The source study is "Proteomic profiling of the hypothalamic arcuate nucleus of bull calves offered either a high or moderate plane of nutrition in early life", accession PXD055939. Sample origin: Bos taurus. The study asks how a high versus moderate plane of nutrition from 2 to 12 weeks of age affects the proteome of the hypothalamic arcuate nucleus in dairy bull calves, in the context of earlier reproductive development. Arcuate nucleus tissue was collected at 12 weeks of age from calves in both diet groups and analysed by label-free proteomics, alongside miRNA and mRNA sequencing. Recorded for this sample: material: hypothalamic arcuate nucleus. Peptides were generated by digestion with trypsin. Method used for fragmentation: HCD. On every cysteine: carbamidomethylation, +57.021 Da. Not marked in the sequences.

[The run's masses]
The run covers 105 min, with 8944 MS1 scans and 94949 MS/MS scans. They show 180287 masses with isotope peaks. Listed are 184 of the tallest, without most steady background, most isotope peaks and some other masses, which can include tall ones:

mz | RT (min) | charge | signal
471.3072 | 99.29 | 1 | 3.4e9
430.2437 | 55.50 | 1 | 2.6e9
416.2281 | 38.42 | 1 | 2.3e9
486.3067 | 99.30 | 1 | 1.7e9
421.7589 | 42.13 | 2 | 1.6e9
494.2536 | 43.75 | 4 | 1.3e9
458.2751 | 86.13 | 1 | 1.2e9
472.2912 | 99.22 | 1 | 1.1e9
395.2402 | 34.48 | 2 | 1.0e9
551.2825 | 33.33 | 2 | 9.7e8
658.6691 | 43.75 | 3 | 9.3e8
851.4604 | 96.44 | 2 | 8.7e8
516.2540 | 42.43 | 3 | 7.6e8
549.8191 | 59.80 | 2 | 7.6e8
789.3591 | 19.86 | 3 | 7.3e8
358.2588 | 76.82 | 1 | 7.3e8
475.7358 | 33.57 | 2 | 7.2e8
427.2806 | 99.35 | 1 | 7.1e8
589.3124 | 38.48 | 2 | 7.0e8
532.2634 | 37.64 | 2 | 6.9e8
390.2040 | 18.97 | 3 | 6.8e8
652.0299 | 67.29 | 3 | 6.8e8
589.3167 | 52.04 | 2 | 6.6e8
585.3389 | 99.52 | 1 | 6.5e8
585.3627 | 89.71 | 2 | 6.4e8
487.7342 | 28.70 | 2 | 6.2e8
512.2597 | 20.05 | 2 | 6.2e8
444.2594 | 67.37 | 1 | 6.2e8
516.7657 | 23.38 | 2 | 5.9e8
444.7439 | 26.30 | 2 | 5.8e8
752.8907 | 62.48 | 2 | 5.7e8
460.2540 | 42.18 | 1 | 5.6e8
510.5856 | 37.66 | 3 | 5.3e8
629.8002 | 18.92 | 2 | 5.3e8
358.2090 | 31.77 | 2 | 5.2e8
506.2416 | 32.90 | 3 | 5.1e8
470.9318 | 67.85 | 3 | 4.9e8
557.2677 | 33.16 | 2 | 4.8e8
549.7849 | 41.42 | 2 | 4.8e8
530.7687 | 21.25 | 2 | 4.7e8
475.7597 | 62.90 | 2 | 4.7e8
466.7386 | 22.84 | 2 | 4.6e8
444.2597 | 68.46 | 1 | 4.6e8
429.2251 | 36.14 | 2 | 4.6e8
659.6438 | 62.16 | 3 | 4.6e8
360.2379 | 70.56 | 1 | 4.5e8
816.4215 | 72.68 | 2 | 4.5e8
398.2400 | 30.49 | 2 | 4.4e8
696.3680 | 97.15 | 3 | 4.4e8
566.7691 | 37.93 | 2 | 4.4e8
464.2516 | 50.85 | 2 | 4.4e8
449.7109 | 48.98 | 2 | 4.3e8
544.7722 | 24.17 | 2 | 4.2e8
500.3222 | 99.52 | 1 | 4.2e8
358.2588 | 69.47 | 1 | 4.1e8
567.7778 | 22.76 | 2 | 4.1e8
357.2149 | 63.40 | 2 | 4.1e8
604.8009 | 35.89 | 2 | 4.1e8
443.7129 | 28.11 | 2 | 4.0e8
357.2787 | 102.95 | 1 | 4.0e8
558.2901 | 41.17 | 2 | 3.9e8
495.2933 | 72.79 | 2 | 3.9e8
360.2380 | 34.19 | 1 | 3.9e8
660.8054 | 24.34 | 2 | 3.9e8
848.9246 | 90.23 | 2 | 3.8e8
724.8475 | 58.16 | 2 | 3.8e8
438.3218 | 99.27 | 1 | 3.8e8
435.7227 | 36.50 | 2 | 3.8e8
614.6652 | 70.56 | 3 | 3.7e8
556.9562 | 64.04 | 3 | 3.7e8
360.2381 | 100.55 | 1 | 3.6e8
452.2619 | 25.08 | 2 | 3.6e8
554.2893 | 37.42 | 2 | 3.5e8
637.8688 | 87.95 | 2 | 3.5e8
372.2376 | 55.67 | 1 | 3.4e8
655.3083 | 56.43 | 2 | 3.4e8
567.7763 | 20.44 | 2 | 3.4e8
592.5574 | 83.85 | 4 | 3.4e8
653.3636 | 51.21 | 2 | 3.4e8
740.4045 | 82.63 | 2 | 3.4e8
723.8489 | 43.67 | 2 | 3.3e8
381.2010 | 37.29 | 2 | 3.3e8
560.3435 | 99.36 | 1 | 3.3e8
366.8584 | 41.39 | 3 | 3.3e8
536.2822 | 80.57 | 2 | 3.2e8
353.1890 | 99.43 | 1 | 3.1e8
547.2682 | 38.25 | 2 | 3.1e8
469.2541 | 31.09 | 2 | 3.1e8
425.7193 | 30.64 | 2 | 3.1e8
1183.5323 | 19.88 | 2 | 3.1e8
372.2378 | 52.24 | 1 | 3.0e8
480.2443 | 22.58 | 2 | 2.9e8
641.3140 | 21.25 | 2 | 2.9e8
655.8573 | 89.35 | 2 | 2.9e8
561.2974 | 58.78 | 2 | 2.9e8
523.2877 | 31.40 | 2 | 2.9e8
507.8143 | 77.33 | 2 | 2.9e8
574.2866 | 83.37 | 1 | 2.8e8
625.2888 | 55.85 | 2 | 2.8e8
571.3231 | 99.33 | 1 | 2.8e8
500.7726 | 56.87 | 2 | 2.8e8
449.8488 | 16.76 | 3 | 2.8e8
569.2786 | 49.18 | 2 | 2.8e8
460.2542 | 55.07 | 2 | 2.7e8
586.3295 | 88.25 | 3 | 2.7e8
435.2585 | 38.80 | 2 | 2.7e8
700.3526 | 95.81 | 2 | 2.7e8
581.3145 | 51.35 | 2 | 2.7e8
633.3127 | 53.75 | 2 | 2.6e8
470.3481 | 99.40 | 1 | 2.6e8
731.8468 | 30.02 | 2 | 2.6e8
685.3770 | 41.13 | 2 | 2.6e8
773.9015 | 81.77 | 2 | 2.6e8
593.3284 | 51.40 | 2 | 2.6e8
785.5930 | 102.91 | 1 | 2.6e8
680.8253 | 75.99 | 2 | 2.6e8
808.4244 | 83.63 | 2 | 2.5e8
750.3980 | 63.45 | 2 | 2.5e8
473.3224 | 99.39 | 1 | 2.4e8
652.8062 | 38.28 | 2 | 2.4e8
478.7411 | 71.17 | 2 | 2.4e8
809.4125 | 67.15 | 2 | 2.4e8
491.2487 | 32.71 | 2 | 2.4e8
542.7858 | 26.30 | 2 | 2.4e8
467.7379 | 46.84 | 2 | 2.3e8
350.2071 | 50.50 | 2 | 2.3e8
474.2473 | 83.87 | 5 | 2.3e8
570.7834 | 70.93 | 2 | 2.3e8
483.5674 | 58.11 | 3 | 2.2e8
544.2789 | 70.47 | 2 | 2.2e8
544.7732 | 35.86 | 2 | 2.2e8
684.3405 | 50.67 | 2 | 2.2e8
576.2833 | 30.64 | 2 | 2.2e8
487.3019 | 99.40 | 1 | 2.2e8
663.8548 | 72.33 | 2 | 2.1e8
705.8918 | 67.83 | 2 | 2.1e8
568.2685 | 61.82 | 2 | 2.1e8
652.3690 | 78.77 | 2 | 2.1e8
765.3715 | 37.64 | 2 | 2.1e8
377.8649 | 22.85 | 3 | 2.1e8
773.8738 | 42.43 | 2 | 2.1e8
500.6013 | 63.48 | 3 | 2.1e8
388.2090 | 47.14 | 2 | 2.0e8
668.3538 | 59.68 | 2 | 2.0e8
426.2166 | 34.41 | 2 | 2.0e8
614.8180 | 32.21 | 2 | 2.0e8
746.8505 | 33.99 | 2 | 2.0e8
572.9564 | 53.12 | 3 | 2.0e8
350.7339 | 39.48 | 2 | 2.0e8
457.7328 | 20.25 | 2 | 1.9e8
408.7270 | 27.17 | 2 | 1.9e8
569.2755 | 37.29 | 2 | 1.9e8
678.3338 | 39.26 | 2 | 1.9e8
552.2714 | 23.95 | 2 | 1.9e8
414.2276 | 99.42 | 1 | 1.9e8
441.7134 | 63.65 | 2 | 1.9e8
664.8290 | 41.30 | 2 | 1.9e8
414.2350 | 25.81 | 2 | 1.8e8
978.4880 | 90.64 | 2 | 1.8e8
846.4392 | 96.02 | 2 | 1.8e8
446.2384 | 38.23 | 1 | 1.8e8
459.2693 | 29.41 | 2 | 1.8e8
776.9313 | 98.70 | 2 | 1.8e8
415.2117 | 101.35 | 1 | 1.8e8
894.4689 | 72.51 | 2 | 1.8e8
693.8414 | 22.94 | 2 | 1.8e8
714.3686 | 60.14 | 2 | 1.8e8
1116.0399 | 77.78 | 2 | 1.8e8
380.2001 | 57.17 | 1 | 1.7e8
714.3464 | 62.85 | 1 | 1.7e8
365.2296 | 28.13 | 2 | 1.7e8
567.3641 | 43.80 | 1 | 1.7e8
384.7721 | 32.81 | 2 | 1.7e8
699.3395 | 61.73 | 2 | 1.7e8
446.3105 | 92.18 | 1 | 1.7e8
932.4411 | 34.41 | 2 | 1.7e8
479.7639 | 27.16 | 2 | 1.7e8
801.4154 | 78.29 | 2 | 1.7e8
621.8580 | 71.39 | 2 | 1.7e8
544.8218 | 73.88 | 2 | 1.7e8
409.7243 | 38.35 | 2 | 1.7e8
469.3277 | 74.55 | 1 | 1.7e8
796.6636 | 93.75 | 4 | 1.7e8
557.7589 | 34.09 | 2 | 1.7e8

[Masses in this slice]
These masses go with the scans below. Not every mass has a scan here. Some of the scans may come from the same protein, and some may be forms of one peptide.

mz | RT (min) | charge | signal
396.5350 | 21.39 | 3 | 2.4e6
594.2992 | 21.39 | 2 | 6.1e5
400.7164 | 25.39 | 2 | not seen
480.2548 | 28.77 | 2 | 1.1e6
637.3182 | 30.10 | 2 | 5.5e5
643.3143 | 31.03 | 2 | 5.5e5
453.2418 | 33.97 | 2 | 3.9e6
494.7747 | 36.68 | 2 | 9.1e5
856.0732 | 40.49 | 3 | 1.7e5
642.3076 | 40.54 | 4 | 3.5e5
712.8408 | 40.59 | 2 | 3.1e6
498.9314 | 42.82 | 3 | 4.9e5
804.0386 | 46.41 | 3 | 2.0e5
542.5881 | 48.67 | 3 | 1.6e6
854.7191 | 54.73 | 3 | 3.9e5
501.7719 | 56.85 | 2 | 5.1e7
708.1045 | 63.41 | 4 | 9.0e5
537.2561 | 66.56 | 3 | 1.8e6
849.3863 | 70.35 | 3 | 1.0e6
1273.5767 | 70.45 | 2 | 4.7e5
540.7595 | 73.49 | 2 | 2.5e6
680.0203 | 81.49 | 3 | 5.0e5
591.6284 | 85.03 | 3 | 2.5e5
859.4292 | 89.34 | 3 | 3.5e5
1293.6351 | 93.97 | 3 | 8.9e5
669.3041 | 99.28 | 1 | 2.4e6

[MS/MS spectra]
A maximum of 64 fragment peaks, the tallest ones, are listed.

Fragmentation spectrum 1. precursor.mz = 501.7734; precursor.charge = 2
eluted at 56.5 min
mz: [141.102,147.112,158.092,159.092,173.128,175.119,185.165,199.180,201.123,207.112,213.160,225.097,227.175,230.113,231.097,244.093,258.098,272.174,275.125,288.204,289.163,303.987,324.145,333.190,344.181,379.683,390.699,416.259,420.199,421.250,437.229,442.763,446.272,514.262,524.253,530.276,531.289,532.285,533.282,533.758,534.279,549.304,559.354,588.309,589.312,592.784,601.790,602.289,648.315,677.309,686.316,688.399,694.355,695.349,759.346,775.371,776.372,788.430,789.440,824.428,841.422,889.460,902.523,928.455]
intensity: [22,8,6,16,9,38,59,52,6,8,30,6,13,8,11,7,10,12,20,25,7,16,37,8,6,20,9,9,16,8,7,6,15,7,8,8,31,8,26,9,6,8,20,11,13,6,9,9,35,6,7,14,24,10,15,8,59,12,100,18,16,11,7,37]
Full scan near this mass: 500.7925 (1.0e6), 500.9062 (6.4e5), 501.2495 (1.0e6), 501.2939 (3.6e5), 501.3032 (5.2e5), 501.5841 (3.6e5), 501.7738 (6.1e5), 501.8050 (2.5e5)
Peptide candidates:
- LLQDIMNR [0.99]
From: Somatoliberin (GHRH, P63292)
Identified fragments: y1 175.119; y2 289.163; y3 420.199; y4 533.282; y5 648.315; y6 776.372; y7 889.460; b2 227.175; y1-NH3 158.092; y6-NH3 759.346; y6-H2O 2+ 379.683; a2 199.180
Likely also present: IWHHSFYNELR, 3+, precursor 501.25. Ions: y2 288.204; b3 437.229; y4 531.289; y5 694.355; y6 841.422; y7 928.455

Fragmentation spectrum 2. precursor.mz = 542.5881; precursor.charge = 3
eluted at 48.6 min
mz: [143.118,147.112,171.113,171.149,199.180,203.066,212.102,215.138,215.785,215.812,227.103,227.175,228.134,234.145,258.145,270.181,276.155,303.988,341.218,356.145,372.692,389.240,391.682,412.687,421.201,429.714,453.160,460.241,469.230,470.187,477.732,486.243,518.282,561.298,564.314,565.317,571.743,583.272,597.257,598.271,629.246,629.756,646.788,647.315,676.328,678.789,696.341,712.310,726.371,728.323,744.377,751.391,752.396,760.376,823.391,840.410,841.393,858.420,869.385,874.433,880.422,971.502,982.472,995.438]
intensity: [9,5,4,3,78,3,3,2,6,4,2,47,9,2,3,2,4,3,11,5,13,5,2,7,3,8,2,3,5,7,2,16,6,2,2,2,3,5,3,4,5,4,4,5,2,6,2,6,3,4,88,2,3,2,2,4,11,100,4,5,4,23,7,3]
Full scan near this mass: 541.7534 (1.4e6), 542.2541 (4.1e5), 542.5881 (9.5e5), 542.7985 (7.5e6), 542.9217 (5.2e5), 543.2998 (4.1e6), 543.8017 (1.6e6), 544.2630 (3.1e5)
Peptide candidates:
- GLVVDM[Oxidation]DGFDEERK [0.90]
From: Alanine--tRNA ligase (AARS1, A0AAA9T5V4)
Identified fragments: y1 147.112; y4 561.298; y5 676.328; y6 823.391; y7 880.422; y8 995.438; y9 2+ 571.743; y10 2+ 629.246; y11 2+ 678.789; y12 2+ 728.323; b2 171.113; b3 270.181; y10-CH4SO 2+ 597.257; y11-CH4SO 2+ 646.788; a2 143.118
Likely also present: ILNPEEIEK, 2+, precursor 542.80. Ions: b2 227.175; y2 276.155; b3 341.218; y3 389.240; y4 518.282; y6 744.377; y7 858.420; y8 971.502

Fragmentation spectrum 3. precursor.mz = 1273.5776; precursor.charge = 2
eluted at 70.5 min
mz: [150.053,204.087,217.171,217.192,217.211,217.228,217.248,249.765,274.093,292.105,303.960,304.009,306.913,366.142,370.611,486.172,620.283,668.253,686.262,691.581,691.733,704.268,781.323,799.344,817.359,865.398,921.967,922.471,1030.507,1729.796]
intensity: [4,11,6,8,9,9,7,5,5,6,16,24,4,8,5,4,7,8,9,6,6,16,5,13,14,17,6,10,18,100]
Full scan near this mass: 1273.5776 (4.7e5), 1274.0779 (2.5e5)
Peptide candidates:
- EATDDTALPGPTSEMPELASEEQK [0.60]
From: Amphiphysin (AMPH, A0A3Q1MHL4), if the peptide is right
Identified fragments: y5 620.283; y9 1030.507; y16 1729.796; y16 2+ 865.398; b7 704.268; b8 817.359; b7-H2O 686.262; b8-H2O 799.344

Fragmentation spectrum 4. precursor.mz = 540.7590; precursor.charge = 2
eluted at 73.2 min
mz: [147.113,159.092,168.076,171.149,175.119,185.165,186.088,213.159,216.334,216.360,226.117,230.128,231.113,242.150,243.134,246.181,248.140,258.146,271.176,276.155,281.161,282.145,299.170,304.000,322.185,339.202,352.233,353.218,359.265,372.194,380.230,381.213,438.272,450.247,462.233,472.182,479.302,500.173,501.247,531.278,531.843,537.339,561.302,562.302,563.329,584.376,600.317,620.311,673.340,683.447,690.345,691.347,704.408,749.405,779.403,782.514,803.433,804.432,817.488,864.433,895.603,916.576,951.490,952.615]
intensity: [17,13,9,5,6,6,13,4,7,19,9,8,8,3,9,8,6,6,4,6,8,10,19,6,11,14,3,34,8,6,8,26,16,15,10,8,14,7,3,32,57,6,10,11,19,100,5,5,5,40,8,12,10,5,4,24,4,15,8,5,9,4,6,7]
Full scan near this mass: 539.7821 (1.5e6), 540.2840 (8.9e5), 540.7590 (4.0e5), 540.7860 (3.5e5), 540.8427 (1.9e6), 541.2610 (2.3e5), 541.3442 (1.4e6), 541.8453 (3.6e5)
Peptide candidates:
- ESDWLQFR [0.90]
From: Amphiphysin (AMPH, A0A3Q1MHL4)
Identified fragments: y1 175.119; y2 322.185; y3 450.247; y4 563.329; y5 749.405; y6 864.433; b4-H2O 500.173; imm(W) 159.092

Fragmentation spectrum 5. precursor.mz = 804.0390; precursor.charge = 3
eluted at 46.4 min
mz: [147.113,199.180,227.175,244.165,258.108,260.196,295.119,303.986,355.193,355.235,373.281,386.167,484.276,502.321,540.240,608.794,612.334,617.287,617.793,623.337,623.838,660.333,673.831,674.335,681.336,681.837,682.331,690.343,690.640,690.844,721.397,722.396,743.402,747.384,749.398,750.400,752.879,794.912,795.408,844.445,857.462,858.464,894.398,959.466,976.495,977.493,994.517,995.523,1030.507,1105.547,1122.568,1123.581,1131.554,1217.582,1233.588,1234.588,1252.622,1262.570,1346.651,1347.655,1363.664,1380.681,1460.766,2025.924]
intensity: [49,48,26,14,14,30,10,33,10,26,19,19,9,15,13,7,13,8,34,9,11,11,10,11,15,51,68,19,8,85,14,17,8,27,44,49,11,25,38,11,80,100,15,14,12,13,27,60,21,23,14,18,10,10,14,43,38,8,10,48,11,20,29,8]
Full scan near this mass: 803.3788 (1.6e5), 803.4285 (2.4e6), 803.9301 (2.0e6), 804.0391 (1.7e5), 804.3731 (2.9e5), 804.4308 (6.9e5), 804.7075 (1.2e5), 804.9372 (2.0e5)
Peptide candidates:
- DVHENEAVQGAETADTGLAEEPK [0.90]
From: Family with sequence similarity 114 member A1 (FAM114A1, A0A3Q1NHI6)
Identified fragments: y1 147.113; y2 244.165; y7 743.402; y8 844.445; y9 959.466; y10 1030.507; y11 1131.554; b8 894.398; b10 2+ 540.240; y3-H2O 355.193
Likely also present: LIQEQHPEEELIK, 2+, precursor 803.43. Ions: b2 227.175; y2 260.196; b3 355.235; y3 373.281; b4 484.276; y4 502.321; b5 612.334; b6 749.398; y7 857.462; y8 994.517

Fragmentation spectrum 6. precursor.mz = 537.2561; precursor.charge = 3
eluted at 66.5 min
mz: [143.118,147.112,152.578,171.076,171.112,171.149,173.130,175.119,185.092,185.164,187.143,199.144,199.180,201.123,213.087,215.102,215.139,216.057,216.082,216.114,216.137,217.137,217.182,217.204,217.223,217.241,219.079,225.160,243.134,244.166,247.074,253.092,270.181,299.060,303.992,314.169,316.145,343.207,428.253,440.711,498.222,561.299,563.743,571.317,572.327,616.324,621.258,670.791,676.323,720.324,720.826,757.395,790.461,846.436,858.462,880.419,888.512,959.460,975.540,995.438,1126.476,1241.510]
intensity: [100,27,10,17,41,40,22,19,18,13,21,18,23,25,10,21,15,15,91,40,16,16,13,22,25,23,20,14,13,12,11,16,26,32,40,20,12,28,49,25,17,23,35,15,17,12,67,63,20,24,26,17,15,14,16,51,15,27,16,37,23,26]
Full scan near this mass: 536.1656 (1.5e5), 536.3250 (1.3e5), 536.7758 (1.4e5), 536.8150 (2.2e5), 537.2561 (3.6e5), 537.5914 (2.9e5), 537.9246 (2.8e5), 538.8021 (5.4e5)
Against scan 2, the neutral mass is about 16.00 Da lighter. Recurring here: that scan's b2, b3, y1, y4, y5, y7 and y8. Moved by the same mass, divided by the ion's charge: that scan's y9 2+ to 563.743, y10 2+ to 621.258, y11 2+ to 670.791, y12 2+ to 720.324.
Peptide candidates:
- GLVVDMDGFDEERK [0.99]
From: Alanine--tRNA ligase (AARS1, A0AAA9T5V4)
Identified fragments: y1 147.112; y4 561.299; y5 676.323; y7 880.419; y7 2+ 440.711; y8 995.438; y8 2+ 498.222; y9 1126.476; y9 2+ 563.743; y10 1241.510; y10 2+ 621.258; y11 2+ 670.791; y12 2+ 720.324; b2 171.112; b3 270.181; a2 143.118; internal-VVD 314.169; y12 2+ M+1 720.826

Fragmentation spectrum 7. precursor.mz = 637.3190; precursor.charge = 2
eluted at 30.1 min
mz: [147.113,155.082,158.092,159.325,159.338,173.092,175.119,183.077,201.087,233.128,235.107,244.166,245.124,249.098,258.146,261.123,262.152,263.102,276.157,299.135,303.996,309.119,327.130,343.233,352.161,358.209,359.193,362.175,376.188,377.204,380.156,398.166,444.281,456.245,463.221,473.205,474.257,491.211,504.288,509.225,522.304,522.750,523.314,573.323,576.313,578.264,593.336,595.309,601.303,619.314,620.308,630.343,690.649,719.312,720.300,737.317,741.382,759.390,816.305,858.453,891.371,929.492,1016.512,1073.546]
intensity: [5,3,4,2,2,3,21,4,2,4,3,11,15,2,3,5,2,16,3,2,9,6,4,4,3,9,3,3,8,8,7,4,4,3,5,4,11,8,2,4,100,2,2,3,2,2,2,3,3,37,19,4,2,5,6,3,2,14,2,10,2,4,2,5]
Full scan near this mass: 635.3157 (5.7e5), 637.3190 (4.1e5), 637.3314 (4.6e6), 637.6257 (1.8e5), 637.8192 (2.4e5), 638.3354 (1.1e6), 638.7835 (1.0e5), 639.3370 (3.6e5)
Peptide candidates:
- EAGSAVEADTPVK [0.99]
From: Chondroitin sulfate proteoglycan 5 (CSPG5, Q0VCM1)
Identified fragments: y1 147.113; y3 343.233; y4 444.281; y6 630.343; y7 759.390; y8 858.453; y9 929.492; y10 1016.512; y11 1073.546; b2 201.087; y7-H2O 741.382; y9-H2O 2+ 456.245; b2-H2O 183.077; b4-H2O 327.130; b5-H2O 398.166; a2 173.092

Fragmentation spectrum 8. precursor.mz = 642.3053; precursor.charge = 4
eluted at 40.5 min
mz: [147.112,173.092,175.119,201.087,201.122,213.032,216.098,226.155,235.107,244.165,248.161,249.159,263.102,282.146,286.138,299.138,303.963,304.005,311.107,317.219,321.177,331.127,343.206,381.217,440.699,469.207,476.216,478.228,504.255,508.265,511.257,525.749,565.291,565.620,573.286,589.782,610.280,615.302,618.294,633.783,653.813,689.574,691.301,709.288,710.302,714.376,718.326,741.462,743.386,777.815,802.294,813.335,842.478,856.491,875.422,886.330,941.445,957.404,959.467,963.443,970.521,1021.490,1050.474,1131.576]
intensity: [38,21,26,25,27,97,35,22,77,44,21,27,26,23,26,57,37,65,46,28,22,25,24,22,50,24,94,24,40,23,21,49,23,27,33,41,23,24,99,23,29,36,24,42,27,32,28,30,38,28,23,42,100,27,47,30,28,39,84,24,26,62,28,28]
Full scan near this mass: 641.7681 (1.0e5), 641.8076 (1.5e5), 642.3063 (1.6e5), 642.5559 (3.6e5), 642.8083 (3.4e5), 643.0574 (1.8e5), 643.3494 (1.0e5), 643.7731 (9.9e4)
Against scan 5, this peptide measures about 156.10 Da heavier. The peaks in common include that scan's y1, y2, y7 and y9. Moved by the same mass, divided by the ion's charge: scan 5's b10 2+ to 618.294 (b11 2+ here).
Peptide candidates:
- RDVHENEAVQGAETADTGLAEEPK [0.99]
From: Family with sequence similarity 114 member A1 (FAM114A1, A0A3Q1NHI6)
Identified fragments: y1 147.112; y2 244.165; y5 573.286; y7 743.386; y9 959.467; b4 508.265; b7 2+ 440.699; b8 2+ 476.216; b9 2+ 525.749; b10 2+ 589.782; b11 2+ 618.294; b12 2+ 653.813; b13 2+ 718.326; y2-H2O 226.155; y9-H2O 941.445; a3 343.206

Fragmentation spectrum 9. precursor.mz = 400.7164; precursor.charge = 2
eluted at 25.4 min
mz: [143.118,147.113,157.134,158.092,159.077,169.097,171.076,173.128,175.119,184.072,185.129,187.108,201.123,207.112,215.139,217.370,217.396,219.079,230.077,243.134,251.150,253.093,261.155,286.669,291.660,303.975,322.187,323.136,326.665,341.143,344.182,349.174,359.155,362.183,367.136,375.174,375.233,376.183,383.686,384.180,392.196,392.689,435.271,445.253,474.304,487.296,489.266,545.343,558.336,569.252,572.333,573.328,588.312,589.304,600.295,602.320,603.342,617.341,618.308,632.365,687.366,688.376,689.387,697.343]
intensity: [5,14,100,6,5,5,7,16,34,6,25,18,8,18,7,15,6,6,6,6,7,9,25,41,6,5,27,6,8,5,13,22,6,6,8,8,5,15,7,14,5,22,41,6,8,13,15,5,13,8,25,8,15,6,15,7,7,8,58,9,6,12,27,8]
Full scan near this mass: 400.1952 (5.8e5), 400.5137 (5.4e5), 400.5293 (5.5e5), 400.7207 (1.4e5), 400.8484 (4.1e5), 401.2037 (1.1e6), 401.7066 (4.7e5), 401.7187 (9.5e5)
Peptide candidates: unknown

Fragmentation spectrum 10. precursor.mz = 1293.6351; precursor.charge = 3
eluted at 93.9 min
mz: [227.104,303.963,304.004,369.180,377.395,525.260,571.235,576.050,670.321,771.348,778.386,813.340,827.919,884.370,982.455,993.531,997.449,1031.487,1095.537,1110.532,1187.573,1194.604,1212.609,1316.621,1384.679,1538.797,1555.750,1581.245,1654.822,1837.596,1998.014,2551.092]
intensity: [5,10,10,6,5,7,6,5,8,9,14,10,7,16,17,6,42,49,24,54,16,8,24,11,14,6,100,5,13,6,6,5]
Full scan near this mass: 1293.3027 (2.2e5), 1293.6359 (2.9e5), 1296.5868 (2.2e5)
Peptide candidates:
- AEEPEEGAAIIPGTEADVTAGTLVPAAEGVPVEEAETEK isolated at M+2 [0.60]
From: Amphiphysin (AMPH, A0A3Q1MHL4), if the peptide is right
Identified fragments: y9 1031.487; y11 1187.573; y12 1316.621; y15 1555.750; y15 2+ 778.386; y16 1654.822; y16 2+ 827.919; b8 813.340; b9 884.370; b10 997.449; b11 1110.532; internal-EP 227.104; internal-PAAE 369.180; internal-PGTEAD 571.235

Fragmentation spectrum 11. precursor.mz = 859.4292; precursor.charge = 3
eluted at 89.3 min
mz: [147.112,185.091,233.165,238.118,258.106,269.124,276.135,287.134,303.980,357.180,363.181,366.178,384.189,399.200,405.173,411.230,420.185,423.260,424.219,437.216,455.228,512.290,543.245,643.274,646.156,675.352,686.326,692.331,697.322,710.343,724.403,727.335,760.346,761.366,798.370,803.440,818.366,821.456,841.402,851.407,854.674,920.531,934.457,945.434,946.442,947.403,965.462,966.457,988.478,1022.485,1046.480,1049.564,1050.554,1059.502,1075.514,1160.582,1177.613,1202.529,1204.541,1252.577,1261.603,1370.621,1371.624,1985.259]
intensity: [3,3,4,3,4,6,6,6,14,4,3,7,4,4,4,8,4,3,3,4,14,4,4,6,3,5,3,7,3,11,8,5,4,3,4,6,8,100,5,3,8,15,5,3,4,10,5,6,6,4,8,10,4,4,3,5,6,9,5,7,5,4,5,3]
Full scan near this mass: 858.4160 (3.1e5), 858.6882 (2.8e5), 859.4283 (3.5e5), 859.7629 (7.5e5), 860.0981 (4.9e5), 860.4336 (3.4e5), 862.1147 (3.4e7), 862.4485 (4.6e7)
Peptide candidates:
- ASQPAPSAPSASEAFQEVPPGFLYK [0.99]
From: Amphiphysin (AMPH, A0A3Q1MHL4)
Identified fragments: y1 147.112; y3 423.260; y6 724.403; y7 821.456; y7 2+ 411.230; y8 920.531; y9 1049.564; y10 1177.613; b3 287.134; b4 384.189; b5 455.228; b8 710.343; b11 965.462; b14 1252.577; y10-NH3 1160.582; b3-H2O 269.124; b4-H2O 366.178; b5-H2O 437.216; b8-H2O 692.331; internal-PS 185.091; internal-QE 258.106; internal-FQ 276.135; internal-PPGF 399.200; internal-FQE 405.173; internal-FLY 424.219; internal-PPGFLY 675.352; b11 M+1 966.457

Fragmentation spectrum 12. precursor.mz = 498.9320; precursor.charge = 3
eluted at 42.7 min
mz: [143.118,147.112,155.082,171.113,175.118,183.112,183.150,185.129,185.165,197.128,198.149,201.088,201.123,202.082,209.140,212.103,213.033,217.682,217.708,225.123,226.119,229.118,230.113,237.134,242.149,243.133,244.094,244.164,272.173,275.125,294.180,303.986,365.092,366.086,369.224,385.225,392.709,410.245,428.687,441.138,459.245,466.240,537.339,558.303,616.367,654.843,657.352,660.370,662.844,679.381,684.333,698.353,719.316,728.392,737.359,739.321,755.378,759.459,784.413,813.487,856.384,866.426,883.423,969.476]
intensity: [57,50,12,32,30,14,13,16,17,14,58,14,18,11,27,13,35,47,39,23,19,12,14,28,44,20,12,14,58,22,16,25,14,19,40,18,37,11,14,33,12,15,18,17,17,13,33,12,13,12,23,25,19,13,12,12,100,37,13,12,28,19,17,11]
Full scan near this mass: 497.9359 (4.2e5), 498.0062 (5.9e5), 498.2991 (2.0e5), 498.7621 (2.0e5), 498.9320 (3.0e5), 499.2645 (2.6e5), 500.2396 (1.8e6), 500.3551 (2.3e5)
Peptide candidates:
- VAELILHGQEEEK [0.99]
From: Family with sequence similarity 114 member A1 (FAM114A1, A0A3Q1NHI6)
Identified fragments: y1 147.112; y6 719.316; y7 856.384; y7 2+ 428.687; y8 969.476; y11 2+ 662.844; y12 2+ 698.353; b2 171.113; a2 143.118

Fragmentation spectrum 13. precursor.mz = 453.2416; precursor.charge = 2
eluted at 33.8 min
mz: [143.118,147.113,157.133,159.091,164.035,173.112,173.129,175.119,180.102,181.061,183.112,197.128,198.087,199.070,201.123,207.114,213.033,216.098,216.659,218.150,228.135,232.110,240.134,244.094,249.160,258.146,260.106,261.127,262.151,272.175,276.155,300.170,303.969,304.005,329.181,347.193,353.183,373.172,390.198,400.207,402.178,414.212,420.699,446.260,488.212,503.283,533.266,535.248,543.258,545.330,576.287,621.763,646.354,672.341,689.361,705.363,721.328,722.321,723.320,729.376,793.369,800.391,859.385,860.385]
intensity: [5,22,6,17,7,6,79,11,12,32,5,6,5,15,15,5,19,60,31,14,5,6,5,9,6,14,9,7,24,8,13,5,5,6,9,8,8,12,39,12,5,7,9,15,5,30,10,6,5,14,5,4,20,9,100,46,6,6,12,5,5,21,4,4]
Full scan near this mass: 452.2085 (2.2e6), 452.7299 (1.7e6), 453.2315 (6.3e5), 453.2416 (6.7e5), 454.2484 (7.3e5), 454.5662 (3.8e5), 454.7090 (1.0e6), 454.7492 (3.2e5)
Peptide candidates:
- SLCVVEAK [0.99]
From: Alanine--tRNA ligase (AARS1, A0AAA9T5V4)
Identified fragments: y1 147.113; y2 218.150; y3 347.193; y4 446.260; y5 545.330; y6 705.363; y6 2+ 353.183; b2 201.123; y3-H2O 329.181; b2-H2O 183.112; a2 173.129
Likely also present: SQWLNEK, 2+, precursor 452.73. Ions: b2 216.098; y2 276.155; y3 390.198; b3 402.178; y4 503.283; y5 689.361

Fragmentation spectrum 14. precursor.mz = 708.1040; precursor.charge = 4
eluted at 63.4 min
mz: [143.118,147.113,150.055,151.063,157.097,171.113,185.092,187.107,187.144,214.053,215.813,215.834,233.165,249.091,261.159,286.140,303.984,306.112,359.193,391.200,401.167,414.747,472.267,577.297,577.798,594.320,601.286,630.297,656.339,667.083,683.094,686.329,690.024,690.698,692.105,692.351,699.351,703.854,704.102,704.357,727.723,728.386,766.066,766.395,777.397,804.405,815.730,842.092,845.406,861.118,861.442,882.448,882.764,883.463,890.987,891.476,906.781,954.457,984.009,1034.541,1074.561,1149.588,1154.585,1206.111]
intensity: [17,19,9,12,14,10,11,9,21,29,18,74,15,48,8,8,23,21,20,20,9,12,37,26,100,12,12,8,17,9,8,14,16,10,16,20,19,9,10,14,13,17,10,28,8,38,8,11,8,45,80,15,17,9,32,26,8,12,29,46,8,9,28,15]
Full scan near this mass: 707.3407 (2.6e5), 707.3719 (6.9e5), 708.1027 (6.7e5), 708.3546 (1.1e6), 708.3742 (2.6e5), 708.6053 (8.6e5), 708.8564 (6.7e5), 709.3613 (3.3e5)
Peptide candidates:
- TM[Oxidation]GIDDLTGEPLVQREDDRPETVVK [0.90]
From: GTP:AMP phosphotransferase AK3, mitochondrial (AK3, P08760)
Identified fragments: y1 147.113; y7 2+ 414.747; y8 2+ 472.267; y15 2+ 890.987; y15 3+ 594.320; y17 2+ 984.009; y17 3+ 656.339; y18 2+ 1034.541; y18 3+ 690.024; y19 3+ 727.723; y20 3+ 766.066; y21 2+ 1206.111; y21 3+ 804.405; y22 3+ 842.092; y23 3+ 861.118; b2 249.091; b3 306.112; y13-NH3 2+ 777.397; b2-CH4SO 185.092; precursor-CH4SO 4+ 692.105; precursor-NH3 4+ 703.854; internal-GID 286.140; internal-GIDD 401.167; precursor-CH4SO 4+ M+1 692.351; precursor-NH3 4+ M+1 704.102; precursor-NH3 4+ M+2 704.357; y20 3+ M+1 766.395

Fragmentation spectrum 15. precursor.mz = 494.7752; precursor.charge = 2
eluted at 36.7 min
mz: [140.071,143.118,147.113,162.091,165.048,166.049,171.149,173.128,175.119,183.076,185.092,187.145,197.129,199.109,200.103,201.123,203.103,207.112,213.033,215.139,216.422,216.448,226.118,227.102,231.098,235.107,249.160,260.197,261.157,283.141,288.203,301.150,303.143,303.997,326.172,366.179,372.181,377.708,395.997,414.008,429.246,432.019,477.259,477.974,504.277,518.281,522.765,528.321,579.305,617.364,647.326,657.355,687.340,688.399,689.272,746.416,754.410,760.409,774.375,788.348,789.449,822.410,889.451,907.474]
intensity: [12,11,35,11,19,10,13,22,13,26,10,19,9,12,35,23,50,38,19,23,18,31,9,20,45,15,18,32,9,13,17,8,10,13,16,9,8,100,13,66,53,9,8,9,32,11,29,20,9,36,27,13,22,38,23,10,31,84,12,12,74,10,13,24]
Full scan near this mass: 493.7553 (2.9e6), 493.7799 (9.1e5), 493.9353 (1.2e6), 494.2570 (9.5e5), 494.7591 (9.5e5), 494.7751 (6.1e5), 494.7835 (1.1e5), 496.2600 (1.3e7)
Peptide candidates:
- AQTAISELR [0.99]
From: Hsp90 co-chaperone Cdc37-like 1 (CDC37L1, A6H754)
Identified fragments: y1 175.119; y2 288.203; y4 504.277; y5 617.364; y6 688.399; y7 789.449; b2 200.103; b3 301.150; b4 372.181; b2-NH3 183.076; b3-H2O 283.141

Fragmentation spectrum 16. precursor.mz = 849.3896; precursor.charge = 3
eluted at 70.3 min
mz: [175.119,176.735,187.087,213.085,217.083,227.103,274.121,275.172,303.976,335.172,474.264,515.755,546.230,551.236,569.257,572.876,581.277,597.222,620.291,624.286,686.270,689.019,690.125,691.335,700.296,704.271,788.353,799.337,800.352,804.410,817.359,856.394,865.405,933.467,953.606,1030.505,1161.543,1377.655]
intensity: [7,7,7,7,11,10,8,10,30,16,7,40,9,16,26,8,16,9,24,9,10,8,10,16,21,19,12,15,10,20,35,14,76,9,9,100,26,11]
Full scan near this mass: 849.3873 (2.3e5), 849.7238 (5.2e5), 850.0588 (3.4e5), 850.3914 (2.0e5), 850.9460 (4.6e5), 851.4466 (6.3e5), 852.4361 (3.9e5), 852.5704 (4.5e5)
Peptide candidates:
- EATDDTALPGPTSEMPELASEEQK [0.90]
From: Amphiphysin (AMPH, A0A3Q1MHL4)
Identified fragments: y2 275.172; y5 620.291; y6 691.335; y7 804.410; y8 933.467; y9 1030.505; y9 2+ 515.755; y10 1161.543; y10 2+ 581.277; y14 2+ 788.353; y16 2+ 865.405; b7 704.271; b8 817.359; y16-H2O 2+ 856.394; b7-H2O 686.270; b8-H2O 799.337; internal-TD 217.083; internal-PE 227.103; internal-PGPTSE 569.257

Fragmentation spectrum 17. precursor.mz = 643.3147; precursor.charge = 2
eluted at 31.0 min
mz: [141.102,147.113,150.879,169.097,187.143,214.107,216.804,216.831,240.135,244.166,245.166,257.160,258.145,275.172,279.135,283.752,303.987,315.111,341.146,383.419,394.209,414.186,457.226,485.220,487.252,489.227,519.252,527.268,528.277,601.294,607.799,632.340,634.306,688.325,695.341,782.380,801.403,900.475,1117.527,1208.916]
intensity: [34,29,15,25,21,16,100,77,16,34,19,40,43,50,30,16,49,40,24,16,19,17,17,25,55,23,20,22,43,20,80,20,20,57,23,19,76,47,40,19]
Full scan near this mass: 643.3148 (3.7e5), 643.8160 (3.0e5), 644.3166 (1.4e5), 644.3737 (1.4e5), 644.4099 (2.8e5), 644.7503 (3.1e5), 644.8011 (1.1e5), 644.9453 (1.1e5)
Peptide candidates:
- APGCVLSNPDQK [0.99]
From: a variant or close relative of Nuclear factor 1 B-type (NFIB, Q0VCL6)
Identified fragments: y1 147.113; y2 275.172; y4 487.252; y5 601.294; y6 688.325; y7 801.403; y8 900.475; y10 1117.527; y11 2+ 607.799; b2 169.097; b5 485.220; y2-H2O 257.160; y2-NH3 258.145; a2 141.102; precursor-H2O 2+ 634.306; internal-PGC 315.111; internal-PDQ 341.146; internal-PGCVL 527.268

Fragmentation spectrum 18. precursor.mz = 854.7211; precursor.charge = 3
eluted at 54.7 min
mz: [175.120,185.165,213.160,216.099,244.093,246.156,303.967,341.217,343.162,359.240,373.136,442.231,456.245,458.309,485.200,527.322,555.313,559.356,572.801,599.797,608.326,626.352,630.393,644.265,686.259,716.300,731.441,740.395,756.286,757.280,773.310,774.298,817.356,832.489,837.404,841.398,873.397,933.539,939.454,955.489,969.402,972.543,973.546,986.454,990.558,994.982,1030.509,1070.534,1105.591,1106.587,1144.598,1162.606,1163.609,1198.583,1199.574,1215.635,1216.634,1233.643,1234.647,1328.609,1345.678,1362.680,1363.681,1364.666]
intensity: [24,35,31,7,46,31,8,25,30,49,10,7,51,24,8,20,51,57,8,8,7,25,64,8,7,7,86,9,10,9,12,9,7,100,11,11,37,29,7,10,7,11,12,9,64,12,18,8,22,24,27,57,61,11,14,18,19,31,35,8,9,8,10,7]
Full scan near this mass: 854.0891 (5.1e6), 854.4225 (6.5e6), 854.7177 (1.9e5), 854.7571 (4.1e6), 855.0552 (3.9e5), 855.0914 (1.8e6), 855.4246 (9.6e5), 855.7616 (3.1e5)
Against scan 16, this peptide measures about 15.99 Da heavier. Shared peaks include that scan's b8 and y9. Shifted by that mass, divided by the ion's charge: that scan's y16 2+ to 873.397.
Peptide candidates:
- EATDDTALPGPTSEM[Oxidation]PELASEEQK [0.60]
From: Amphiphysin (AMPH, A0A3Q1MHL4), if the peptide is right
Identified fragments: y9 1030.509; y16 2+ 873.397; b8 817.356; y16-CH4SO 2+ 841.398; b7-H2O 686.259

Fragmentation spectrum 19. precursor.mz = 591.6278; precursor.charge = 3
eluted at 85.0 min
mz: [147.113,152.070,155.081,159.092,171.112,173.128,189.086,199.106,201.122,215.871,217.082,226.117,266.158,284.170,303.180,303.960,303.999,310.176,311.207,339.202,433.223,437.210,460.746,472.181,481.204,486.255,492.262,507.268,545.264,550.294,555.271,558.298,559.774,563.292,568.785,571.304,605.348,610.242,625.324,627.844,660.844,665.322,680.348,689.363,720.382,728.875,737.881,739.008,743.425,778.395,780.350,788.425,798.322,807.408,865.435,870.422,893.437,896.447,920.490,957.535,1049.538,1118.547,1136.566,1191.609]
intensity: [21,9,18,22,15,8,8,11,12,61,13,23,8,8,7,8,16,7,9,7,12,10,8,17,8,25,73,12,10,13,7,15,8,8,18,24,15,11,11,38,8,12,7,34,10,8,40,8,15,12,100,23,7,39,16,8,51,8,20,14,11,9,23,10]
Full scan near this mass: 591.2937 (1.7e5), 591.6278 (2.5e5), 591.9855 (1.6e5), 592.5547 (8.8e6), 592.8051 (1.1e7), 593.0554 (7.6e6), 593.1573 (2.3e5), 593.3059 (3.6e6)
Peptide candidates:
- ESDWLQFRDLATYK isolated at M+1 [0.65]
From: Amphiphysin (AMPH, A0A3Q1MHL4), if the peptide is right
Identified fragments: y1 147.113; y2 310.176; y8 2+ 507.268; y9 2+ 571.304; y10 2+ 627.844; y12 2+ 778.395; b2 217.082; a2 189.086; imm(W) 159.092

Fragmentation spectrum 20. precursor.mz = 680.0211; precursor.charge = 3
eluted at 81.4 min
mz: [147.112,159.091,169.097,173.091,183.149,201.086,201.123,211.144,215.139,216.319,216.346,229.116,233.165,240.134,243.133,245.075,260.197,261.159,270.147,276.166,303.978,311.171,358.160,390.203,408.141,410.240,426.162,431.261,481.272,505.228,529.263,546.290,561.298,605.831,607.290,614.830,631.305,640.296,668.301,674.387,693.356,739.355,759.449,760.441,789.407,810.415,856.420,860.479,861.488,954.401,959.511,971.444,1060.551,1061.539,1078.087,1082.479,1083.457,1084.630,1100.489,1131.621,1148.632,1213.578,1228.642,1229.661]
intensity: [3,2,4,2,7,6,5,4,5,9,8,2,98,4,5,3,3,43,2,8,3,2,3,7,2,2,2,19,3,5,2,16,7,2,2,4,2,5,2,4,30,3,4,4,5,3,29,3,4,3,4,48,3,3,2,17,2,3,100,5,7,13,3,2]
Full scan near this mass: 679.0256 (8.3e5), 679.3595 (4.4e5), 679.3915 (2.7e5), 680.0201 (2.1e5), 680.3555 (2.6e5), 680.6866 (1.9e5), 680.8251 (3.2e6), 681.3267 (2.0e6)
Peptide candidates:
- AEEPAAAVAPATGLDLGLDTR [0.90]
From: Amphiphysin (AMPH, A0A3Q1MHL4)
Identified fragments: y2 276.166; y5 561.298; y6 674.387; y7 789.407; y9 959.511; y10 1060.551; y11 1131.621; y12 1228.642; y12 2+ 614.830; b2 201.086; b7 640.296; b8 739.355; b9 810.415; y12-H2O 2+ 605.831; b12-H2O 1061.539; a2 173.091
Likely also present: FLEDYFDGNLK, 2+, precursor 680.82. Ions: y1 147.112; y2 260.197; b2 261.159; b3 390.203; y4 431.261; b4 505.228; y5 546.290; y6 693.356; y7 856.420; y8 971.444; y9 1100.489; y10 1213.578

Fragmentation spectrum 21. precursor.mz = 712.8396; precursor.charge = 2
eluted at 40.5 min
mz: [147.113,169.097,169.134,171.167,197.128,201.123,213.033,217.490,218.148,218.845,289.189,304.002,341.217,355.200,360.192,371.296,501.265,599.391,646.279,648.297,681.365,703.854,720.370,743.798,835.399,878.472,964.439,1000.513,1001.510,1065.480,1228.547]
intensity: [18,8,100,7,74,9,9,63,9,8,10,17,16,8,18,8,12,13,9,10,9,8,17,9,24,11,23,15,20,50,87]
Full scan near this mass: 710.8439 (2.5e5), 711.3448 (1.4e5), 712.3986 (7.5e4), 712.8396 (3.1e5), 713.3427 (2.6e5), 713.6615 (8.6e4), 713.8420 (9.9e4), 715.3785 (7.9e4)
Peptide candidates:
- PVYTEDCSLAAAK [0.99]
From: Alanine--tRNA ligase (AARS1, A0AAA9T5V4)
Identified fragments: y1 147.113; y2 218.148; y3 289.189; y7 720.370; y8 835.399; y9 964.439; y10 1065.480; y11 1228.547; b2 197.128; b3 360.192; y2-NH3 201.123; a2 169.134

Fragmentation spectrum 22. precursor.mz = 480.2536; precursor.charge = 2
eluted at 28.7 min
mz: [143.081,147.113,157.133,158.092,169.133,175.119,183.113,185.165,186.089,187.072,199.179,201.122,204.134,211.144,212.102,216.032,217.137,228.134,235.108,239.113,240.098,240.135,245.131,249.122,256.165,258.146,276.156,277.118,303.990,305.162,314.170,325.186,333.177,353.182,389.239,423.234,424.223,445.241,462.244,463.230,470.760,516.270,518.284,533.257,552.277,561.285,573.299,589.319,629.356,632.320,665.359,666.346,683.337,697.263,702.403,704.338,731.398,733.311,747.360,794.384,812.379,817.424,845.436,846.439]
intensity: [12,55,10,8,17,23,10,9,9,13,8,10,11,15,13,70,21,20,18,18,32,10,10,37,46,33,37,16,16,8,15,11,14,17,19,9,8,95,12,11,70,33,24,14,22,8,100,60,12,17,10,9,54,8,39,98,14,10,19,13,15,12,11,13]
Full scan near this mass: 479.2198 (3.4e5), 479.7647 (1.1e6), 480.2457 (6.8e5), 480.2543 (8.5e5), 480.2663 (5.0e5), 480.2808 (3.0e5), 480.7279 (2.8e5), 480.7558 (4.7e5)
Peptide candidates:
- AAIMGAPGSGK [0.99]
From: GTP:AMP phosphotransferase AK3, mitochondrial (AK3, P08760)
Identified fragments: y1 147.113; y2 204.134; y5 445.241; y7 573.299; y8 704.338; y9 817.424; b2 143.081; b3 256.165

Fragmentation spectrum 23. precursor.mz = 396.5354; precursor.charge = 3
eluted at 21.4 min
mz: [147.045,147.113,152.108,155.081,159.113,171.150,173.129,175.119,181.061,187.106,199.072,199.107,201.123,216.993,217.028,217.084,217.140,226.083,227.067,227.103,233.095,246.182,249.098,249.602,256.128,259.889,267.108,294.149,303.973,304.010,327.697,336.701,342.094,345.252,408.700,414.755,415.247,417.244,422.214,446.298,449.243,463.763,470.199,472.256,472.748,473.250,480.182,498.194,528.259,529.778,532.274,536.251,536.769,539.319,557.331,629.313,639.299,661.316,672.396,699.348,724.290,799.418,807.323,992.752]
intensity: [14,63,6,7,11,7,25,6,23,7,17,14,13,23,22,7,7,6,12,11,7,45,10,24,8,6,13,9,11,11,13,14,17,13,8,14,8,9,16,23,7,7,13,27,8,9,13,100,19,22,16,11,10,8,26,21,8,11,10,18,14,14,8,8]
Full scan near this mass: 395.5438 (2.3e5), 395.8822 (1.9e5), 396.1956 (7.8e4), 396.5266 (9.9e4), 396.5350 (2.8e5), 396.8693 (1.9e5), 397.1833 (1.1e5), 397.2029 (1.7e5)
Peptide candidates:
- EDDRPETVVK [0.99]
From: GTP:AMP phosphotransferase AK3, mitochondrial (AK3, P08760)
Identified fragments: y1 147.113; y2 246.182; y3 345.252; y3 2+ 173.129; y4 446.298; y6 672.396; y6 2+ 336.701; y7 2+ 414.755; y9 2+ 529.778; y5-H2O 557.331; y6-H2O 2+ 327.697; b2-H2O 227.067; b3-H2O 342.094; b4-H2O 498.194; b4-H2O 2+ 249.602; b6-H2O 724.290; a2 217.084; internal-PE-CO 199.107; internal-TV 201.123; internal-PE 227.103

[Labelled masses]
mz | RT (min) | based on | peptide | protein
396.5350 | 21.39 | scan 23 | EDDRPETVVK | AK3
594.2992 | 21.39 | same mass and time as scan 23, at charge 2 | EDDRPETVVK | AK3
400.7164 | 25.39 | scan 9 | unknown | -
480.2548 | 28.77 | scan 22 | AAIMGAPGSGK | AK3
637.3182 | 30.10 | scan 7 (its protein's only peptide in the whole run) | EAGSAVEADTPVK | CSPG5 (rests on one peptide)
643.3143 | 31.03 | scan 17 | APGCVLSNPDQK | a variant or close relative of NFIB
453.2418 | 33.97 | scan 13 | SLCVVEAK | AARS1
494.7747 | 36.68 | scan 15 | AQTAISELR | CDC37L1
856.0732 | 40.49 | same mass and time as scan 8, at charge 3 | RDVHENEAVQGAETADTGLAEEPK | FAM114A1
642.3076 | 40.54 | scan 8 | RDVHENEAVQGAETADTGLAEEPK | FAM114A1
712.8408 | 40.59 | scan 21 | PVYTEDCSLAAAK | AARS1
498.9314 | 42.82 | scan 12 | VAELILHGQEEEK | FAM114A1
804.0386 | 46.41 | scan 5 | DVHENEAVQGAETADTGLAEEPK | FAM114A1
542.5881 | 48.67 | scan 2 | GLVVDM[Oxidation]DGFDEERK | AARS1
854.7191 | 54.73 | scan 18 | EATDDTALPGPTSEM[Oxidation]PELASEEQK (uncertain) | AMPH, if the peptide is right
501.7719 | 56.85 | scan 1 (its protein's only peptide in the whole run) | LLQDIMNR | GHRH (rests on one peptide)
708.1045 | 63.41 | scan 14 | TM[Oxidation]GIDDLTGEPLVQREDDRPETVVK | AK3
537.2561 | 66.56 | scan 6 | GLVVDMDGFDEERK | AARS1
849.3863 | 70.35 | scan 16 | EATDDTALPGPTSEMPELASEEQK | AMPH
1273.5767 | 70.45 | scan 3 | EATDDTALPGPTSEMPELASEEQK (uncertain) | AMPH, if the peptide is right
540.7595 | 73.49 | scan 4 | ESDWLQFR | AMPH
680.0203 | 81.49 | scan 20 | AEEPAAAVAPATGLDLGLDTR | AMPH
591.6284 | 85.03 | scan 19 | ESDWLQFRDLATYK isolated at M+1 (uncertain) | AMPH, if the peptide is right
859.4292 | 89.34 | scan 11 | ASQPAPSAPSASEAFQEVPPGFLYK | AMPH
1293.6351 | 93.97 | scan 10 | AEEPEEGAAIIPGTEADVTAGTLVPAAEGVPVEEAETEK isolated at M+2 (uncertain) | AMPH, if the peptide is right
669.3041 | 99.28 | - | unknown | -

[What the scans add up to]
- Scans 2, 6, 13 and 21: 3 peptides of Alanine--tRNA ligase (AARS1, A0AAA9T5V4). These scans cover residues 500-513, 732-744 and 840-847 of its 1035 residues.
- Scans 4, 11, 16 and 20: 4 peptides of Amphiphysin (AMPH, A0A3Q1MHL4). These scans cover residues 492-512, 622-645, 649-673 and 717-724 of its 742 residues. Scans 3, 10, 18 and 19 may belong here too.
- Scans 5, 8 and 12: 3 peptides of Family with sequence similarity 114 member A1 (FAM114A1, A0A3Q1NHI6). These scans cover residues 108-131 and 523-535 of its 621 residues.
- Scans 14, 22 and 23: 3 peptides of GTP:AMP phosphotransferase AK3, mitochondrial (AK3, P08760). These scans cover residues 10-20 and 147-171 of its 227 residues.